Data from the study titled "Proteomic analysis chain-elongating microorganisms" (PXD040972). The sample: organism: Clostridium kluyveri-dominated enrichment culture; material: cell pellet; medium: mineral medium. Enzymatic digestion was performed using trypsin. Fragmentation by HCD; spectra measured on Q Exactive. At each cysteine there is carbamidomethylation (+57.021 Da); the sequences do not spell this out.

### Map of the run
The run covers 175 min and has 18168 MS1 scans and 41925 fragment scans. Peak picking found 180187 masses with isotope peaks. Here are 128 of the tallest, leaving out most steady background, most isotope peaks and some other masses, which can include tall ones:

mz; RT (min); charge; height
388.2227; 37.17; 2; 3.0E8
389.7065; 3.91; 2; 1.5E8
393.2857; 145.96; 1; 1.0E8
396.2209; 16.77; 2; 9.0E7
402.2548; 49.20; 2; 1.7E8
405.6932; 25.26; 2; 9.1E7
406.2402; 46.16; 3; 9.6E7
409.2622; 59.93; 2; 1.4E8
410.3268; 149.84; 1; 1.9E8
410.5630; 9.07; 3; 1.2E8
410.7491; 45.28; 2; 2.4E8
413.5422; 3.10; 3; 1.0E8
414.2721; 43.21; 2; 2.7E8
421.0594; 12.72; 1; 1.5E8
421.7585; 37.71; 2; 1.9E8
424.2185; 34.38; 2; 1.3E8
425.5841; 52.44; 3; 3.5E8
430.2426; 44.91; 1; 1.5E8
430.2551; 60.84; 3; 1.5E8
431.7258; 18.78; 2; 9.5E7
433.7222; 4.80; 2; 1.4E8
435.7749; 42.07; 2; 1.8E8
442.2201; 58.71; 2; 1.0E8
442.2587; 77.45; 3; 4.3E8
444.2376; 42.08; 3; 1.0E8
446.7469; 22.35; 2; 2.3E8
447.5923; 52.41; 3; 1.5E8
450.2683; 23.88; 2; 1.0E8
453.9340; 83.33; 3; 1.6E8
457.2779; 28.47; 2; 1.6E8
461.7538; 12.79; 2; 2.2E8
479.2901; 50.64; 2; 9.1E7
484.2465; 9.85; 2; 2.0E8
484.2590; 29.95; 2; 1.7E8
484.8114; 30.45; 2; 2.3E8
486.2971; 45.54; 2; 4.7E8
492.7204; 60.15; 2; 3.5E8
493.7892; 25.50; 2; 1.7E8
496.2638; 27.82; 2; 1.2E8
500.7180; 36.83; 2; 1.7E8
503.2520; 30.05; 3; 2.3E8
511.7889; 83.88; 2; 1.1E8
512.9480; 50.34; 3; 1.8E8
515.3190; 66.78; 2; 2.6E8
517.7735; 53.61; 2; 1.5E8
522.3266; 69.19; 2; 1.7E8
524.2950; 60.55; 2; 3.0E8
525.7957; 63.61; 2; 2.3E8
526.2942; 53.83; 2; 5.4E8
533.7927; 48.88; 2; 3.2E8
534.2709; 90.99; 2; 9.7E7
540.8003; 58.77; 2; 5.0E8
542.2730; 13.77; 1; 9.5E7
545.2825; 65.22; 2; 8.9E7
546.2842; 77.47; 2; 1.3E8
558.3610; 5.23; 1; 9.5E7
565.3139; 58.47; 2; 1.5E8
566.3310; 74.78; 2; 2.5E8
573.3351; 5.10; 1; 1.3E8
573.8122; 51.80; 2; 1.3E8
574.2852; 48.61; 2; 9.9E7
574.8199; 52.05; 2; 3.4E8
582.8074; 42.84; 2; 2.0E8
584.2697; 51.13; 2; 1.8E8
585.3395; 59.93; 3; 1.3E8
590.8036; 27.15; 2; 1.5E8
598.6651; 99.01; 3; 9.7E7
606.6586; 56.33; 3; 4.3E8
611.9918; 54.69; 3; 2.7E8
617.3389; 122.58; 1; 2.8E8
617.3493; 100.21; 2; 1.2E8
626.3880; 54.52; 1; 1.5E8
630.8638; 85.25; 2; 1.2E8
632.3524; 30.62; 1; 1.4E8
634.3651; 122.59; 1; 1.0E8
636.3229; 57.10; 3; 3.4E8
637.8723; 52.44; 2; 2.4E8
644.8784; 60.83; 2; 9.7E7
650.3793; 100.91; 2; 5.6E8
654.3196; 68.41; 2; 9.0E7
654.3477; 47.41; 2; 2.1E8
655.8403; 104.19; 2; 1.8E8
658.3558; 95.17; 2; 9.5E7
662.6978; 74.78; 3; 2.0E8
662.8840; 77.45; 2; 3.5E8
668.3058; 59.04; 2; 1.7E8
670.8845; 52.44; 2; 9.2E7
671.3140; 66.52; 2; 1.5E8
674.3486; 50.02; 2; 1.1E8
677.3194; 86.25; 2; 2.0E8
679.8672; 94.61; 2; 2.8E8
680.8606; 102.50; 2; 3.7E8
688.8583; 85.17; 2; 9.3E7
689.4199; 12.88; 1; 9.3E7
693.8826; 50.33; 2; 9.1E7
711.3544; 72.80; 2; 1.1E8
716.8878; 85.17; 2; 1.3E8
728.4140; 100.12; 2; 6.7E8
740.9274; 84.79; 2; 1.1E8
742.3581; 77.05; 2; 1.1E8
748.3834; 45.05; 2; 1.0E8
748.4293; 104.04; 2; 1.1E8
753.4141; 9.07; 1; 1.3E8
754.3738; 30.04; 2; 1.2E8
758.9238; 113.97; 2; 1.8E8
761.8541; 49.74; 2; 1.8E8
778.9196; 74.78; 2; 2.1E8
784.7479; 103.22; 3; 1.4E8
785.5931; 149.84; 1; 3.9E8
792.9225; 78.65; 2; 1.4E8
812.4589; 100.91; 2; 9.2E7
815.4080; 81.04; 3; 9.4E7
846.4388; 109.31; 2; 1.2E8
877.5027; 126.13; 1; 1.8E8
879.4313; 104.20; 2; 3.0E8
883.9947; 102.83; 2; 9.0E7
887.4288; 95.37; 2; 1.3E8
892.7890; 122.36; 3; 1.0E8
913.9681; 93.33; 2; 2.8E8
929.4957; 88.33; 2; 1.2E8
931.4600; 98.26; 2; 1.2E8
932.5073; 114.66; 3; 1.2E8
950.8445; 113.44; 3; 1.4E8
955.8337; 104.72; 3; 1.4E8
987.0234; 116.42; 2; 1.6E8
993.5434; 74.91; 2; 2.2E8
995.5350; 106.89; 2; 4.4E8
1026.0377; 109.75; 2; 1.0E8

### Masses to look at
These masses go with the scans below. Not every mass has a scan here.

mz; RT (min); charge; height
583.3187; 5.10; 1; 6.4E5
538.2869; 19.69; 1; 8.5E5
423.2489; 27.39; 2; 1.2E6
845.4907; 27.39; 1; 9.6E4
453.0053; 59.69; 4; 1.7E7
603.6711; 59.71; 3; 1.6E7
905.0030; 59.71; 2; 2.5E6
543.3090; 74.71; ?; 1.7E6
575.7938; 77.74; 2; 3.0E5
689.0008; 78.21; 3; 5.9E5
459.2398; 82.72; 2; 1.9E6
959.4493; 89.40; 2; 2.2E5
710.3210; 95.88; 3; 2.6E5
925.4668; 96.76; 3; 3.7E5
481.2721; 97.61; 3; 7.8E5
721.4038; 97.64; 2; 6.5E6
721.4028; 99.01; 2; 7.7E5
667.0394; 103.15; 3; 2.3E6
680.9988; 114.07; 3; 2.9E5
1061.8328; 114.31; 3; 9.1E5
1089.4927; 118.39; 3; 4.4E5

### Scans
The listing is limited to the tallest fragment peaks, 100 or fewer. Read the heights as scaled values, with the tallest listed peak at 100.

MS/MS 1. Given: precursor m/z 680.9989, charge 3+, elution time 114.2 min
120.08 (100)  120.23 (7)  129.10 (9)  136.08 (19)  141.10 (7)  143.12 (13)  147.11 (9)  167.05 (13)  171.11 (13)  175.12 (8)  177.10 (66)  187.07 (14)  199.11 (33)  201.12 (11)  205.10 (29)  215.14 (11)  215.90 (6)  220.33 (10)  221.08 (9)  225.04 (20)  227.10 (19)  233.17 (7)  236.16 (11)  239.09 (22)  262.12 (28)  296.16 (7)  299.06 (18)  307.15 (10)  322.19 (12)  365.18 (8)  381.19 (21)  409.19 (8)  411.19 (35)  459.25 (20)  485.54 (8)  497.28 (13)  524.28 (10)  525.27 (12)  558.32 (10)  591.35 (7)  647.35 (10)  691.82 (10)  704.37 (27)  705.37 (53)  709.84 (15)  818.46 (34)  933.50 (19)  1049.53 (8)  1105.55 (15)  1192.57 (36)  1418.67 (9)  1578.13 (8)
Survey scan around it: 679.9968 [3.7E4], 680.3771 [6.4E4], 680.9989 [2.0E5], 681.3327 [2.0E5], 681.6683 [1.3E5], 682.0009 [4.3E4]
Putative IDs:
#1 GFGFITPESGEDVFVHFR, 98%
Ions assigned:
ion	m/z
immonium F	120.08
int(TP-CO)	171.11
y1	175.12
a2	177.10
int(GE)	187.07
int(TP)	199.11
b2	205.10
int(IT)	215.14
int(PE)	227.10
b3	262.12
y2	322.19
a4	381.19
b4	409.19
y3	459.25
y4	558.32
y5	705.37
y12++	709.84
y9	1105.55
y10	1192.57
y12	1418.67

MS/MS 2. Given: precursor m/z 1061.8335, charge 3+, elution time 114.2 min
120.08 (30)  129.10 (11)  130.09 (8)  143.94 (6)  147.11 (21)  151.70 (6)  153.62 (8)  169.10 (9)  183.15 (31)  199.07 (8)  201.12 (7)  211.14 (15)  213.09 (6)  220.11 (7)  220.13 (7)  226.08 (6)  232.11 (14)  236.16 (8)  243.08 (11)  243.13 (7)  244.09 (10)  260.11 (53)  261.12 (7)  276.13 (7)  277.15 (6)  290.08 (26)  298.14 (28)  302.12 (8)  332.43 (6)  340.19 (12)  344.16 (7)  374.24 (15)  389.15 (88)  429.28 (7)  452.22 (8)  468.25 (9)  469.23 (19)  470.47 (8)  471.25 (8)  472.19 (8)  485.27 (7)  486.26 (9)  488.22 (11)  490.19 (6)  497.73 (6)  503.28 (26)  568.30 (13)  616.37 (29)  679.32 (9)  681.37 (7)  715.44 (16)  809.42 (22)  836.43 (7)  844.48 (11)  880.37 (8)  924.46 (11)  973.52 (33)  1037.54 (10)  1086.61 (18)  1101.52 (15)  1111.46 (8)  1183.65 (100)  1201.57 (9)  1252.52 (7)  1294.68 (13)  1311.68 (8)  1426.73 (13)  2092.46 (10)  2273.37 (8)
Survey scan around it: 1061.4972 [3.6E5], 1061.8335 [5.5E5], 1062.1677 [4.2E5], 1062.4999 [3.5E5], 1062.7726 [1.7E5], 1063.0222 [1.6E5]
Putative IDs:
#1 VCEVTGEDKFSDNFQDQPIEEVIENIK picked at isotope +1, 95%
Ions assigned:
ion	m/z
immonium F	120.08
y1-H2O	129.10
y1-NH3	130.09
y1	147.11
int(PI-CO)	183.15
int(VT)	201.12
int(PI)	211.14
a2	232.11
int(IE)	243.13
int(QD)	244.09
b2	260.11
int(FQ)	276.13
int(CE)	290.08
int(PIE)	340.19
y3	374.24
b3	389.15
int(QPIE)	468.25
int(PIEE)	469.23
int(IEEV)	471.25
y4-H2O	485.27
y4-NH3	486.26
b4	488.22
y4	503.28
int(PIEEV)	568.30
y5	616.37
y6	715.44
y7	844.48
y8	973.52
y9	1086.61
y10	1183.65
y12	1426.73

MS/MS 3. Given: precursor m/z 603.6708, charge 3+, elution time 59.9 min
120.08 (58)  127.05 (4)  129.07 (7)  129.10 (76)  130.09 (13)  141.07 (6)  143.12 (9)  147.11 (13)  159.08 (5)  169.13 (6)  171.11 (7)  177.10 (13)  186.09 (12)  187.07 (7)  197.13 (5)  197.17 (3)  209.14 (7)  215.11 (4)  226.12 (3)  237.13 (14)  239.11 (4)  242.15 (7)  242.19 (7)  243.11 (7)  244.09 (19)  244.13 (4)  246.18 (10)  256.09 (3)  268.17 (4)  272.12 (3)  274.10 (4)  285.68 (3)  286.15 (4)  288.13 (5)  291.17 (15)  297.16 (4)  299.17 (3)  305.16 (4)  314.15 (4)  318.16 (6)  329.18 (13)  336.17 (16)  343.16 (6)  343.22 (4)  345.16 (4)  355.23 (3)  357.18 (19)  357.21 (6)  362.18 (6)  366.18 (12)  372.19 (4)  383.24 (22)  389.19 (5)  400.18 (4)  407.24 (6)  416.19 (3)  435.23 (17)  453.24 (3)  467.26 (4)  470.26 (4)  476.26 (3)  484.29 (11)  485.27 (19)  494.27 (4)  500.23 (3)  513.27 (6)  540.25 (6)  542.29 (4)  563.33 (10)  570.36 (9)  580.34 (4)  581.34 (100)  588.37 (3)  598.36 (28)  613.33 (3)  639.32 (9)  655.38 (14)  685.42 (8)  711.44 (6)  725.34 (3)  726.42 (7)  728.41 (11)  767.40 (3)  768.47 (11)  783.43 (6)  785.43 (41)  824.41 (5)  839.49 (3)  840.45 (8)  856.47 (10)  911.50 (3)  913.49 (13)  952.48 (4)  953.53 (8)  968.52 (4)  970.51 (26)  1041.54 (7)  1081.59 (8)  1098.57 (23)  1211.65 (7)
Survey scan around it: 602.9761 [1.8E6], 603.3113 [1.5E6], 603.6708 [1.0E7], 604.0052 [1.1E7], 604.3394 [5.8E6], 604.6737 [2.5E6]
Putative IDs:
#1 IKDAGIIGAGGAGFPTHVK, 99%
Ions assigned:
ion	m/z
immonium F	120.08
int(AG)	129.07
y1-H2O	129.10
y1-NH3	130.09
int(GI-CO)	143.12
y1	147.11
int(DA-CO)	159.08
int(GI)	171.11
int(GAG)	186.09
int(DA)	187.07
int(HV-CO)	209.14
int(HV)	237.13
int(TH)	239.11
int(AGI)	242.15
b2	242.19
int(GAGG)	243.11
int(DAG)	244.09
int(KD)	244.13
y2	246.18
y5++	291.17
int(IGAG)	299.17
int(PTH-H2O)	318.16
int(PTH)	336.17
int(AGII)	355.23
int(DAGI)	357.18
b3	357.21
int(KDAG)	372.19
y3	383.24
int(PTHV)	435.23
b5-H2O	467.26
y4	484.29
b5	485.27
y5-H2O	563.33
a6	570.36
b6-H2O	580.34
y5	581.34
b6	598.36
b7	711.44
y6	728.41
b8	768.47
y7	785.43
b9	839.49
y8	856.47
y9	913.49
b11	953.53
y10	970.51
y11	1041.54
b13	1081.59
y12	1098.57
y13	1211.65

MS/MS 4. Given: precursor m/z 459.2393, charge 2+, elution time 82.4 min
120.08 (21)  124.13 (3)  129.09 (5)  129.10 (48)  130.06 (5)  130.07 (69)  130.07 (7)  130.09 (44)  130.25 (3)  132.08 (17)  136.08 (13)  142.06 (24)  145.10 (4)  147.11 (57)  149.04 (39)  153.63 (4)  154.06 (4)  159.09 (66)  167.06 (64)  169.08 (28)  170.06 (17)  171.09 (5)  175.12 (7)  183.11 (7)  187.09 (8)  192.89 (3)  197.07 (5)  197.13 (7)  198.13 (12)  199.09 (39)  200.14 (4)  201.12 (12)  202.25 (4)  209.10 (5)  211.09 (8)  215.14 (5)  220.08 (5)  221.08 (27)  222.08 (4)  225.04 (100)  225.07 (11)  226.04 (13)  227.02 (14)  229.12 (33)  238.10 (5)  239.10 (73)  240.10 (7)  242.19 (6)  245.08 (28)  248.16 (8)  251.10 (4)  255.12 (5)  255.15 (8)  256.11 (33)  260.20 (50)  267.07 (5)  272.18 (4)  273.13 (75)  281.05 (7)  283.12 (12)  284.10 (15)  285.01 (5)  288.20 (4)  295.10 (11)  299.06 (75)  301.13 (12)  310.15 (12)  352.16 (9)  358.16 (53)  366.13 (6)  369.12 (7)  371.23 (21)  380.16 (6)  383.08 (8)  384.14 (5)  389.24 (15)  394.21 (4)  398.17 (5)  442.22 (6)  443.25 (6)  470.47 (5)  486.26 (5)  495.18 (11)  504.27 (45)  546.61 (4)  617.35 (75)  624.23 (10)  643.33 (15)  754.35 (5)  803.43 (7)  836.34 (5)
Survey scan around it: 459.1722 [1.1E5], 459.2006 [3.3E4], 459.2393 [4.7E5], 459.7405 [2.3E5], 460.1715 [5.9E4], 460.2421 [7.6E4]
Putative IDs:
#1 NWLDEIK, 99%
Ions assigned:
ion	m/z
y1-H2O	129.10
y1-NH3	130.09
y1	147.11
immonium W	159.09
y2-H2O	242.19
y2	260.20
a2	273.13
b2-H2O	283.12
b2-NH3	284.10
b2	301.13
int(LDE)	358.16
y3-H2O	371.23
y3	389.24
y4-H2O	486.26
y4	504.27
y5	617.35
y6	803.43

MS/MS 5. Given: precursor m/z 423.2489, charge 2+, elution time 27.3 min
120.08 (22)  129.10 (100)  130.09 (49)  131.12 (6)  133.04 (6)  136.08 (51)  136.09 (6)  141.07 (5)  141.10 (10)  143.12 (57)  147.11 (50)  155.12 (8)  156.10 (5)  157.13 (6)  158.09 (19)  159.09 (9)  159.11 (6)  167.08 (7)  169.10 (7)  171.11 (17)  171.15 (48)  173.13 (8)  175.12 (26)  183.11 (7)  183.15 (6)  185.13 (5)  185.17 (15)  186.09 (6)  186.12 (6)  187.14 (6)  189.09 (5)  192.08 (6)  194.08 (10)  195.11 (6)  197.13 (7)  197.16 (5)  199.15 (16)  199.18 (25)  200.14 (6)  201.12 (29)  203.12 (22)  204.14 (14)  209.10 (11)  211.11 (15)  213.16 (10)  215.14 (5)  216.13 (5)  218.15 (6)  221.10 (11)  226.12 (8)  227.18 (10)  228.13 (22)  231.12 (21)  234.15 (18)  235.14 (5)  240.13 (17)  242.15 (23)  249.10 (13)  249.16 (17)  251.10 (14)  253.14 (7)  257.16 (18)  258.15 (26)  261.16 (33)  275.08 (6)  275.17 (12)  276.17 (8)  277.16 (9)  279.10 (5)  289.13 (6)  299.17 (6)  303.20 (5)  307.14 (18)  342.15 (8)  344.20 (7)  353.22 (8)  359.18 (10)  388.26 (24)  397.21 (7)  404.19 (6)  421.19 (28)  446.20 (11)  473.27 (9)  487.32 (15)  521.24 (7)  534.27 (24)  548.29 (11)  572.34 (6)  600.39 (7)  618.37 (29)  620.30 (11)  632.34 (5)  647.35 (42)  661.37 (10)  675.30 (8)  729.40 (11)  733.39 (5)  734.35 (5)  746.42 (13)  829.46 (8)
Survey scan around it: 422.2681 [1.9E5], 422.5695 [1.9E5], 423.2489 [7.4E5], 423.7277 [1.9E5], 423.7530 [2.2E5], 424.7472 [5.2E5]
Putative IDs:
#1 VQMVLQK, 95%
Ions assigned:
ion	m/z
y1-H2O	129.10
y1-NH3	130.09
y1	147.11
a2	200.14
b2-NH3	211.11
b2	228.13
y2-H2O	257.16
y2-NH3	258.15
y2	275.17
b3-NH3	342.15
int(MVL)	344.20
b3	359.18
y3	388.26
y4	487.32
y5	618.37
y6-NH3	729.40
y6	746.42

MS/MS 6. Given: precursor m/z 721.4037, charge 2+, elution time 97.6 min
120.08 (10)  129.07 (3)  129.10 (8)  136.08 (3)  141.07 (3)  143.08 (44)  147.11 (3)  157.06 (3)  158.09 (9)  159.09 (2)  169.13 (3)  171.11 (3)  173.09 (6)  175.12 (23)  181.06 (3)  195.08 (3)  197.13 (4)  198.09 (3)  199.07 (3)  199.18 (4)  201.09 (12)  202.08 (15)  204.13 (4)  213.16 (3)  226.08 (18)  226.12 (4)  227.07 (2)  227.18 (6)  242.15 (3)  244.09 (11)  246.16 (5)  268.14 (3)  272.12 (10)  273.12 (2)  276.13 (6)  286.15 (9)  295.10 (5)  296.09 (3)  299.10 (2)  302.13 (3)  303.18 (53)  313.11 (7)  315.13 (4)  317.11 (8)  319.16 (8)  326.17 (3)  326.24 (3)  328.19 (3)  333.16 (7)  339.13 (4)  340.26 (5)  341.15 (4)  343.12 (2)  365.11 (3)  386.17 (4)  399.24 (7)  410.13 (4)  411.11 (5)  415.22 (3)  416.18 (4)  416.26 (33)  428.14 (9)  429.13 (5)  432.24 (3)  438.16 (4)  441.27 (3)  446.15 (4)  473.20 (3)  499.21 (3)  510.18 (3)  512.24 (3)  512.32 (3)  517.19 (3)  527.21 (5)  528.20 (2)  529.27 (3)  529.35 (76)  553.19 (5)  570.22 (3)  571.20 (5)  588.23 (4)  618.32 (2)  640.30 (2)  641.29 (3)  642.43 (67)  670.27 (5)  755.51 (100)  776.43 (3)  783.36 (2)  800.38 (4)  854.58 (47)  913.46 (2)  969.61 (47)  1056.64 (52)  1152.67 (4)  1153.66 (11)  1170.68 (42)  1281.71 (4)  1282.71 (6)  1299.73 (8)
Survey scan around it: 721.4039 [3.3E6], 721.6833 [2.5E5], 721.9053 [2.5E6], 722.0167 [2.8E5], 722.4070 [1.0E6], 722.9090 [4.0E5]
Putative IDs:
#1 AAENSDVLILIGAR, 99%
Ions assigned:
ion	m/z
int(GA)	129.07
b2	143.08
y1-NH3	158.09
int(IG)	171.11
int(AE-CO)	173.09
y1	175.12
int(LI-CO)	199.18
int(AE)	201.09
int(NS)	202.08
int(VL)	213.16
int(EN-H2O)	226.08
int(LI)	227.18
int(IGA)	242.15
int(EN)	244.09
y2	246.16
b3	272.12
y3-NH3	286.15
int(NSD-H2O)	299.10
int(SDV)	302.13
y3	303.18
int(AEN)	315.13
int(NSD)	317.11
int(VLI)	326.24
int(DVL)	328.19
int(LIL)	340.26
b4	386.17
y4-NH3	399.24
int(SDVL)	415.22
int(NSDV)	416.18
y4	416.26
int(DVLI)	441.27
int(ENSD)	446.15
b5	473.20
y5-NH3	512.32
y5	529.35
b6-H2O	570.22
b6-NH3	571.20
b6	588.23
y6	642.43
b7-NH3	670.27
y7	755.51
b8-NH3	783.36
b8	800.38
y8	854.58
b9	913.46
y9	969.61
y10	1056.64
y11-H2O	1152.67
y11-NH3	1153.66
y11	1170.68
y12-H2O	1281.71
y12-NH3	1282.71
y12	1299.73

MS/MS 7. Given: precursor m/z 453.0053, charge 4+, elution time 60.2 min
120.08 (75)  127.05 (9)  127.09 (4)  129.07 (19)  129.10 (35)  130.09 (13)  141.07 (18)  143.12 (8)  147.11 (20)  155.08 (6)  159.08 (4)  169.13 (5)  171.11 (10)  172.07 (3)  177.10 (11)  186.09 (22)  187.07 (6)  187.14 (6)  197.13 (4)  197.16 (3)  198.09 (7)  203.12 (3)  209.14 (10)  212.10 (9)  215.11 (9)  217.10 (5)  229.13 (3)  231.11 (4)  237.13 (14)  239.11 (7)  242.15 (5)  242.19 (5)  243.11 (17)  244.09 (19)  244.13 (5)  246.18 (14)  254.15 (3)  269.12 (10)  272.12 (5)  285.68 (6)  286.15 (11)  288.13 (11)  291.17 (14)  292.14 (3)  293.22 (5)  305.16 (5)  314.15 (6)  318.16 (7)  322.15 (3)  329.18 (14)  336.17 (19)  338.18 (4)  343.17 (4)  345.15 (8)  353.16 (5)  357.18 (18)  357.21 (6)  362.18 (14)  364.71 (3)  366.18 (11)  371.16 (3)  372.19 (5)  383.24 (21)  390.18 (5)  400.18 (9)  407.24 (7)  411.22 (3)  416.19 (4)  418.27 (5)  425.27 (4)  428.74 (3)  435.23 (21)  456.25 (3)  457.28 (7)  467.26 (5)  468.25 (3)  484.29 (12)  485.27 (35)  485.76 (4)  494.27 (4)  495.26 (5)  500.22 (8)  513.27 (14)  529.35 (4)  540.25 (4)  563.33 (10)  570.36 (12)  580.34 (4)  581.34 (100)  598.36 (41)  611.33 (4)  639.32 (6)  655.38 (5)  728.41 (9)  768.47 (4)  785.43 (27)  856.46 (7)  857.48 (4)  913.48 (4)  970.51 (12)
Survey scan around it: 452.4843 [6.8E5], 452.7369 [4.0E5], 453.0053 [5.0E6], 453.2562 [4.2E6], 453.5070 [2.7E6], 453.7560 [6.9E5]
Same neutral mass as scan 3, in a different charge state and at about the same time. Recurring here: that scan's y4, y5, y5++, y6, y7, y8, y9 and y10.
Putative IDs:
#1 IKDAGIIGAGGAGFPTHVK, 99%
Ions assigned:
ion	m/z
immonium F	120.08
int(AG)	129.07
y1-H2O	129.10
y1-NH3	130.09
int(GI-CO)	143.12
y1	147.11
int(DA-CO)	159.08
int(GI)	171.11
int(GAG)	186.09
int(DA)	187.07
int(HV-CO)	209.14
int(HV)	237.13
int(TH)	239.11
int(AGI)	242.15
b2	242.19
int(GAGG)	243.11
int(DAG)	244.09
int(KD)	244.13
y2	246.18
y5++	291.17
int(PTH-H2O)	318.16
int(PTH)	336.17
int(THV)	338.18
int(DAGI)	357.18
b3	357.21
y6++	364.71
int(KDAG)	372.19
y3	383.24
b4-NH3	411.22
y8++	428.74
int(PTHV)	435.23
b5-H2O	467.26
y4	484.29
b5	485.27
y10++	485.76
y5-H2O	563.33
a6	570.36
b6-H2O	580.34
y5	581.34
b6	598.36
y6	728.41
y7	785.43
y8	856.46
y9	913.48
y10	970.51

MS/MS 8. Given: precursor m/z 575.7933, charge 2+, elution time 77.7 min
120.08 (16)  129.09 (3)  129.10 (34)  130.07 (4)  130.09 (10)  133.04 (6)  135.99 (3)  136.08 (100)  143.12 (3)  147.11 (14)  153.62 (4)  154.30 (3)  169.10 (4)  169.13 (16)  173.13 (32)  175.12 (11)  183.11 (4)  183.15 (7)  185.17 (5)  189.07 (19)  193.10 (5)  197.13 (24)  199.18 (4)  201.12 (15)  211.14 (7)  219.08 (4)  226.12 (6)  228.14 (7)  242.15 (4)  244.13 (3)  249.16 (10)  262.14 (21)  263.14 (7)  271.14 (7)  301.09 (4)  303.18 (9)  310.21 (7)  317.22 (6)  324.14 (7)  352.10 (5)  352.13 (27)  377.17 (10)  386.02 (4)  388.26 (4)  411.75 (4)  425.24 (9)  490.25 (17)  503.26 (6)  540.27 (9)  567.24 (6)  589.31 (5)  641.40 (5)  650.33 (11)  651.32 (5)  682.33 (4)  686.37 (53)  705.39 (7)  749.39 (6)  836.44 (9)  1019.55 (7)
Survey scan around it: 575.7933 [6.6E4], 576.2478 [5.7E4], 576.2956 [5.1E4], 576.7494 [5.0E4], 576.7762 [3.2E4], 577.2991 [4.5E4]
Putative IDs:
#1 MGYIPVIDDK, 99%
Ions assigned:
ion	m/z
y1-H2O	129.10
y1-NH3	130.09
immonium Y	136.08
y1	147.11
int(PV-CO)	169.13
int(IP-CO)	183.15
b2	189.07
int(PV)	197.13
int(IP)	211.14
y2-H2O	244.13
y2	262.14
int(IPV)	310.21
a3	324.14
b3	352.13
y3	377.17
int(PVID)	425.24
y4	490.25
int(PVIDD)	540.27
y5	589.31
y6	686.37
y9	1019.55

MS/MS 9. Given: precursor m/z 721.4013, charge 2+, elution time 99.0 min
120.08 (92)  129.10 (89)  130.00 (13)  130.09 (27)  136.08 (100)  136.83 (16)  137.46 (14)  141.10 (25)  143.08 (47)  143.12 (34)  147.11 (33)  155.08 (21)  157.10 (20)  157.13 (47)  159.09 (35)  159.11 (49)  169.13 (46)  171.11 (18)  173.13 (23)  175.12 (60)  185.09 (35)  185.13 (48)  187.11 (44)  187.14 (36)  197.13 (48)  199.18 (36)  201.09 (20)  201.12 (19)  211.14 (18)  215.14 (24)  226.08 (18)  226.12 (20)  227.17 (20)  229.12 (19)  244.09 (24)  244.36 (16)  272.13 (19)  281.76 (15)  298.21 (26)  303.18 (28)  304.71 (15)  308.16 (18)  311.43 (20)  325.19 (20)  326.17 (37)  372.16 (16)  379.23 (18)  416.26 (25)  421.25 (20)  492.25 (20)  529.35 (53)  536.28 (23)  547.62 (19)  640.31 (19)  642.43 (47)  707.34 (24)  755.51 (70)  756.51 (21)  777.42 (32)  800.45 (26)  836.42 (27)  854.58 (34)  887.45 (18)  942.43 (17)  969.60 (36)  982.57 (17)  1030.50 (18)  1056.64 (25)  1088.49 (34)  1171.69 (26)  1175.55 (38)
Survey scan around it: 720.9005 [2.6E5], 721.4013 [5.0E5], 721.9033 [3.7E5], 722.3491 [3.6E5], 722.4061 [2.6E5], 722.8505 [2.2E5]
The same precursor as scan 6. Recurring here: scan 6's y1, y3, y4, y5, y6, y7, y8 and y10.
Putative IDs:
#1 AAENSDVLILIGAR, 99%
Ions assigned:
ion	m/z
b2	143.08
y1	175.12
b3	272.13
y3	303.18
y4	416.26
y5	529.35
y6	642.43
y7	755.51
y8	854.58
y10	1056.64

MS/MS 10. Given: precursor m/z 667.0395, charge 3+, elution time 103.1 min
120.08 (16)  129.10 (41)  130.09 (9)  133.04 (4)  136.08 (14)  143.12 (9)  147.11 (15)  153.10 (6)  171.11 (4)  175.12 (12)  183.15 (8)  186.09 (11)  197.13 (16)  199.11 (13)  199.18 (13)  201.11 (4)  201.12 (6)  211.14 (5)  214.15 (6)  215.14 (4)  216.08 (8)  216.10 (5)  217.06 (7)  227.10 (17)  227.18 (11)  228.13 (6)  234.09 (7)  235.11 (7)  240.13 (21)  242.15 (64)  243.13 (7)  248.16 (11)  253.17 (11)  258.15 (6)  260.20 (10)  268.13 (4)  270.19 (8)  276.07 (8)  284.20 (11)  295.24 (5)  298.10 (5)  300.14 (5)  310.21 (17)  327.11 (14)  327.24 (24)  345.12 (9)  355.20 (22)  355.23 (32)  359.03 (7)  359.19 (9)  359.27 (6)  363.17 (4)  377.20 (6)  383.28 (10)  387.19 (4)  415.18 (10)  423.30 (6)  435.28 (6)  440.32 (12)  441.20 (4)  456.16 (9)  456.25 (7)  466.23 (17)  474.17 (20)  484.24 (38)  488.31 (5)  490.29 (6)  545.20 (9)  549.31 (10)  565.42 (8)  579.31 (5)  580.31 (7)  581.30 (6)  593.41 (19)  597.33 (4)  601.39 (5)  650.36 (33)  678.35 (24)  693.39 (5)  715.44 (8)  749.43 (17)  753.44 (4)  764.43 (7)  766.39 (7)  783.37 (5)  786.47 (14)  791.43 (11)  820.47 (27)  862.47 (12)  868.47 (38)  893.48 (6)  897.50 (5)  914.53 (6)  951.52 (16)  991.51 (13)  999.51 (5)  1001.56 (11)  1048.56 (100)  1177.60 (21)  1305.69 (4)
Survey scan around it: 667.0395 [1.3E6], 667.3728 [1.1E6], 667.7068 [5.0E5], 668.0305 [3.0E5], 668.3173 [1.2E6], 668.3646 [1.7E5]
Putative IDs:
#1 AGILLPEKEPMAVTNFIR, 99%
Ions assigned:
ion	m/z
immonium F	120.08
y1	175.12
a3	214.15
b3	242.15
int(GIL)	284.20
int(PMA)	300.14
a4	327.24
int(PEK)	355.20
b4	355.23
int(TNF)	363.17
int(EKE)	387.19
y3	435.28
int(PEKE)	484.24
y4	549.31
int(PEKEP)	581.30
y5	650.36
y6	749.43
y7	820.47
y9	1048.56
y10	1177.60
y11	1305.69
Looks chimeric with: LRLPLCDMSQANLEVLK, charge 3, m/z 667.36; its peaks: y1 147.11, y2 260.20, b2 270.19, y3 359.27, b3 383.28, y4 488.31, b5 593.41, y5 601.39, y6 715.44, b6 753.44, y7 786.47, b7 868.47, y8 914.53, b8 999.51, y9 1001.56

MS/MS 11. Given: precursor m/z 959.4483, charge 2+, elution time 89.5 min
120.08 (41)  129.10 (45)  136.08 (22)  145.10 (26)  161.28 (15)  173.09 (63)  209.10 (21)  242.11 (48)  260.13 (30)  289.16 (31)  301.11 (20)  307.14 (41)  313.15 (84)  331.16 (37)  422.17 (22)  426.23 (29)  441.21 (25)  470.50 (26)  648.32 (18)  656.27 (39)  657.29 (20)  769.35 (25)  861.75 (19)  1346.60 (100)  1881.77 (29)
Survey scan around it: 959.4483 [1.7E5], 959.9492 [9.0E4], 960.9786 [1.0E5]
Putative IDs:
#1 TASAIQPSEYTLSFDCK, 99%
Ions assigned:
ion	m/z
immonium F	120.08
y1-H2O	129.10
immonium Y	136.08
a2	145.10
b2	173.09
b3-H2O	242.11
b3	260.13
y2	307.14
b4-H2O	313.15
b4	331.16
y3	422.17
b5-H2O	426.23
y5	656.27
y6	769.35
y11	1346.60

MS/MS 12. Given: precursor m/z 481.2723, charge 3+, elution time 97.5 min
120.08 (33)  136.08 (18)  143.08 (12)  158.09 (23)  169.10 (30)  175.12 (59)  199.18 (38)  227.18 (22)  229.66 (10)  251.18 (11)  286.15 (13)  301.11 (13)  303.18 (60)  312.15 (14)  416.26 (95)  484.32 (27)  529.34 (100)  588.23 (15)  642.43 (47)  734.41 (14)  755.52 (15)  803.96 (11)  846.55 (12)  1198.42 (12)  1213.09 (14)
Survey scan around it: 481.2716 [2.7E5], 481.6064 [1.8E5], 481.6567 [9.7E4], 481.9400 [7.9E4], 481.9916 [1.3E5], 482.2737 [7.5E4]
Same neutral mass as scan 6, in a different charge state and at about the same time. Recurring here: scan 6's b2, b6, y1, y3, y4, y5, y6 and y7.
Putative IDs:
#1 AAENSDVLILIGAR, 99%
Ions assigned:
ion	m/z
b2	143.08
y1-NH3	158.09
y1	175.12
int(LI-CO)	199.18
int(LI)	227.18
y3-NH3	286.15
y3	303.18
y4	416.26
y5	529.34
b6	588.23
y6	642.43
y7	755.52

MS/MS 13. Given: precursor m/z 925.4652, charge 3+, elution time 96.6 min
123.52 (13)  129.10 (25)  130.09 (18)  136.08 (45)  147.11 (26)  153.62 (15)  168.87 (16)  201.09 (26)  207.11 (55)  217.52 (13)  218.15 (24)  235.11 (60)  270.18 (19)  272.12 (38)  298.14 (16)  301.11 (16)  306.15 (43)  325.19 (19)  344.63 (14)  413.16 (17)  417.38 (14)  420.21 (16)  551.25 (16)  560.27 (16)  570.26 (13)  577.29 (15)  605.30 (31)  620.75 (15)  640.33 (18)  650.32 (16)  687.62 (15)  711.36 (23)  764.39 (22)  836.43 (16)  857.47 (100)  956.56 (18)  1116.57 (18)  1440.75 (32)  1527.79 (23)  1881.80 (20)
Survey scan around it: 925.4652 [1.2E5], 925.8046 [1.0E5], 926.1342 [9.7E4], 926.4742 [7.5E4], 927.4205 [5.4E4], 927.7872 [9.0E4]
Putative IDs:
#1 AYAEAVVLDESVSPNLCVPGKEEVAK, 90%
Ions assigned:
ion	m/z
y1-H2O	129.10
y1-NH3	130.09
immonium Y	136.08
y1	147.11
int(AE)	201.09
a2	207.11
y2	218.15
b2	235.11
int(AVV)	270.18
int(AEA)	272.12
b3	306.15
int(PNL)	325.19
b6	605.30
int(PGKEEV)	640.33
y14++	764.39
y8	857.47
y10	1116.57
y13	1440.75
y14	1527.79

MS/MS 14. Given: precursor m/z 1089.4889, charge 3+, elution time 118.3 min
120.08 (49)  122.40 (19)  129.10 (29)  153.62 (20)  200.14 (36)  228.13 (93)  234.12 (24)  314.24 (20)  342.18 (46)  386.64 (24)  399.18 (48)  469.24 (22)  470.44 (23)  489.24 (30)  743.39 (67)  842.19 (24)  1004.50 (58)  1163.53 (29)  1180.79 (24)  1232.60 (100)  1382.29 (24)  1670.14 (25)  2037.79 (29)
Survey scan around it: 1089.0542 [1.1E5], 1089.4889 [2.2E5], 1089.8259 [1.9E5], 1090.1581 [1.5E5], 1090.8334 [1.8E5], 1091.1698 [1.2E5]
Putative IDs:
#1 NLNFPDSTVSYFQGMM(+15.99)GQPMGGFPEELQK picked at isotope +1, 25%
#2 NLNFPDSTVSYFQGM(+15.99)MGQPMGGFPEELQK picked at isotope +1, 20%
#3 NLNFPDSTVSYFQ(+0.98)GM(+15.99)MGQPMGGFPEELQK, 5%
#4 NLNFPDSTVSYFQGM(+15.99)MGQ(+0.98)PMGGFPEELQK, 5%
Ions assigned for the leading candidate:
ion	m/z
immonium F	120.08
y1-H2O	129.10
a2	200.14
b2	228.13
b3	342.18
b4	489.24
y6	743.39
y9	1004.50
y11	1232.60

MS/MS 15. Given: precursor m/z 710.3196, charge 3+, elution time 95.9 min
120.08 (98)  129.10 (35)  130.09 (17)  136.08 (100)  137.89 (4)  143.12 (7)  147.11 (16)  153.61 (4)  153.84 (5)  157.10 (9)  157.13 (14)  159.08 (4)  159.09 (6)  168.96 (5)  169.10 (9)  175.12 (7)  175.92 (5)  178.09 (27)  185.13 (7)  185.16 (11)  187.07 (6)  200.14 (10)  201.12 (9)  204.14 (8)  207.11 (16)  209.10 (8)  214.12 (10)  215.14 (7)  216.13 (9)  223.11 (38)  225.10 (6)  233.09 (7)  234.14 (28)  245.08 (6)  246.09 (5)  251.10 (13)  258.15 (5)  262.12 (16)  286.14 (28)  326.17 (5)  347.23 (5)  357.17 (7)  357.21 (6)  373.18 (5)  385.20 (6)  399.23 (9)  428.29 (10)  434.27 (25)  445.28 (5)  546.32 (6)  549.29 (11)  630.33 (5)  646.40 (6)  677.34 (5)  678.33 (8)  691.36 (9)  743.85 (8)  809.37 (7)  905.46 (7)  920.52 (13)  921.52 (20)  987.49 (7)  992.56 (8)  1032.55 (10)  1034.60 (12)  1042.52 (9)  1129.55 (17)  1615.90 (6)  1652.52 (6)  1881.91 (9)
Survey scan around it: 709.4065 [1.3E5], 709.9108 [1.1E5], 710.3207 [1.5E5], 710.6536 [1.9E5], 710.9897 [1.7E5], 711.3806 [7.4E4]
Putative IDs:
#1 YSFNMDEISHNIEN(+0.98)SISK, 98%
Ions assigned:
ion	m/z
immonium F	120.08
y1-H2O	129.10
y1-NH3	130.09
immonium Y	136.08
y1	147.11
int(IS)	201.12
y2-H2O	216.13
a2	223.11
int(SH)	225.10
b2-H2O	233.09
y2	234.14
int(DE)	245.08
b2	251.10
int(FN)	262.12
y3	347.23
int(NIE)	357.17
y4	434.27
y5	549.29
y12-H2O++	677.34
y6	678.33
y13++	743.85
y14++	809.37
y8	905.46
y9	1042.52
y10	1129.55

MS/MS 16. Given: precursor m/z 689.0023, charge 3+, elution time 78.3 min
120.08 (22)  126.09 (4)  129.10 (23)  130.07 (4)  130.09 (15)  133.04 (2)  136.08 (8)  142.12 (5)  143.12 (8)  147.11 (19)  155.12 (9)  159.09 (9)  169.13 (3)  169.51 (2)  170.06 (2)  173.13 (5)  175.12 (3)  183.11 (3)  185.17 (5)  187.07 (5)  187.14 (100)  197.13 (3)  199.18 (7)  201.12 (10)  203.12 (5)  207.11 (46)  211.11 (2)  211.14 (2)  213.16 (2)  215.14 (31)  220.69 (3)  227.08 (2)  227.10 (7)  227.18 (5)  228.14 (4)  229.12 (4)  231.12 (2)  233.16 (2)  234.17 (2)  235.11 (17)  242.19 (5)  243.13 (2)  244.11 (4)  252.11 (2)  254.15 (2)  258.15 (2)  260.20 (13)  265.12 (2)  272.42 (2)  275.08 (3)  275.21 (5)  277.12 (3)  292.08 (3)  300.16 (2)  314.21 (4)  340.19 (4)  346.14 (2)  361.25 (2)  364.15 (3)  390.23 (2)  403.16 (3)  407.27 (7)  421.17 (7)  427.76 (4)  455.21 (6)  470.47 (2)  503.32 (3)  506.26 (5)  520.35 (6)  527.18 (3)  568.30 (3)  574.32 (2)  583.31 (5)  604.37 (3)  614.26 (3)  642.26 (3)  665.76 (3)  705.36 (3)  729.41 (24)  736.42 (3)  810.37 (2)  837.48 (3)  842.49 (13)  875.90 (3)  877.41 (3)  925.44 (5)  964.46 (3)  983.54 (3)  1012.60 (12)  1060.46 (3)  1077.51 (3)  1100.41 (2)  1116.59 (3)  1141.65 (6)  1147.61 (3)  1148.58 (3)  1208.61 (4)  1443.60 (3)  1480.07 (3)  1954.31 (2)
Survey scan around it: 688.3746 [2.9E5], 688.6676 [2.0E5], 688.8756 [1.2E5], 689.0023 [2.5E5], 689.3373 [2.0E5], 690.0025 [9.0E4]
Putative IDs:
#1 TIVMCNHDQQTTDLFLK picked at isotope +1, 99%
Ions assigned:
ion	m/z
immonium F	120.08
y1-H2O	129.10
y1-NH3	130.09
immonium C(cam)	133.04
y1	147.11
a2	187.14
b2-H2O	197.13
b2	215.14
y2-H2O	242.19
y2	260.20
b3	314.21
y3	407.27
y4-NH3	503.32
y4	520.35
y6	736.42
y13++	810.37
y7	837.48
y14++	875.90
y15++	925.44
y10	1208.61

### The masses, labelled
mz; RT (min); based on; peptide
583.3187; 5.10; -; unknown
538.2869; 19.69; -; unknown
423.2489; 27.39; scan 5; VQMVLQK
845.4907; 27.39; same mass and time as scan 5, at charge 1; VQMVLQK
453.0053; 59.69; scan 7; IKDAGIIGAGGAGFPTHVK
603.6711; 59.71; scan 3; IKDAGIIGAGGAGFPTHVK
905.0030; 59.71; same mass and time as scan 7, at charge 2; IKDAGIIGAGGAGFPTHVK
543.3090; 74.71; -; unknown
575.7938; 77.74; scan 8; MGYIPVIDDK
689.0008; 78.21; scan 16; TIVMCNHDQQTTDLFLK picked at isotope +1
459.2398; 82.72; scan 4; NWLDEIK
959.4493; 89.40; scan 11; TASAIQPSEYTLSFDCK
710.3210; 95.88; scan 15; YSFNMDEISHNIEN(+0.98)SISK
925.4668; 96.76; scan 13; AYAEAVVLDESVSPNLCVPGKEEVAK
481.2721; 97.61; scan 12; AAENSDVLILIGAR
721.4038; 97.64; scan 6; AAENSDVLILIGAR
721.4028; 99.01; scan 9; AAENSDVLILIGAR
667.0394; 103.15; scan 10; AGILLPEKEPMAVTNFIR
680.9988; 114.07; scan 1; GFGFITPESGEDVFVHFR
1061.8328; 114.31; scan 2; VCEVTGEDKFSDNFQDQPIEEVIENIK picked at isotope +1
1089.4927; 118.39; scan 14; NLNFPDSTVSYFQGMM(+15.99)GQPMGGFPEELQK picked at isotope +1 (only a guess)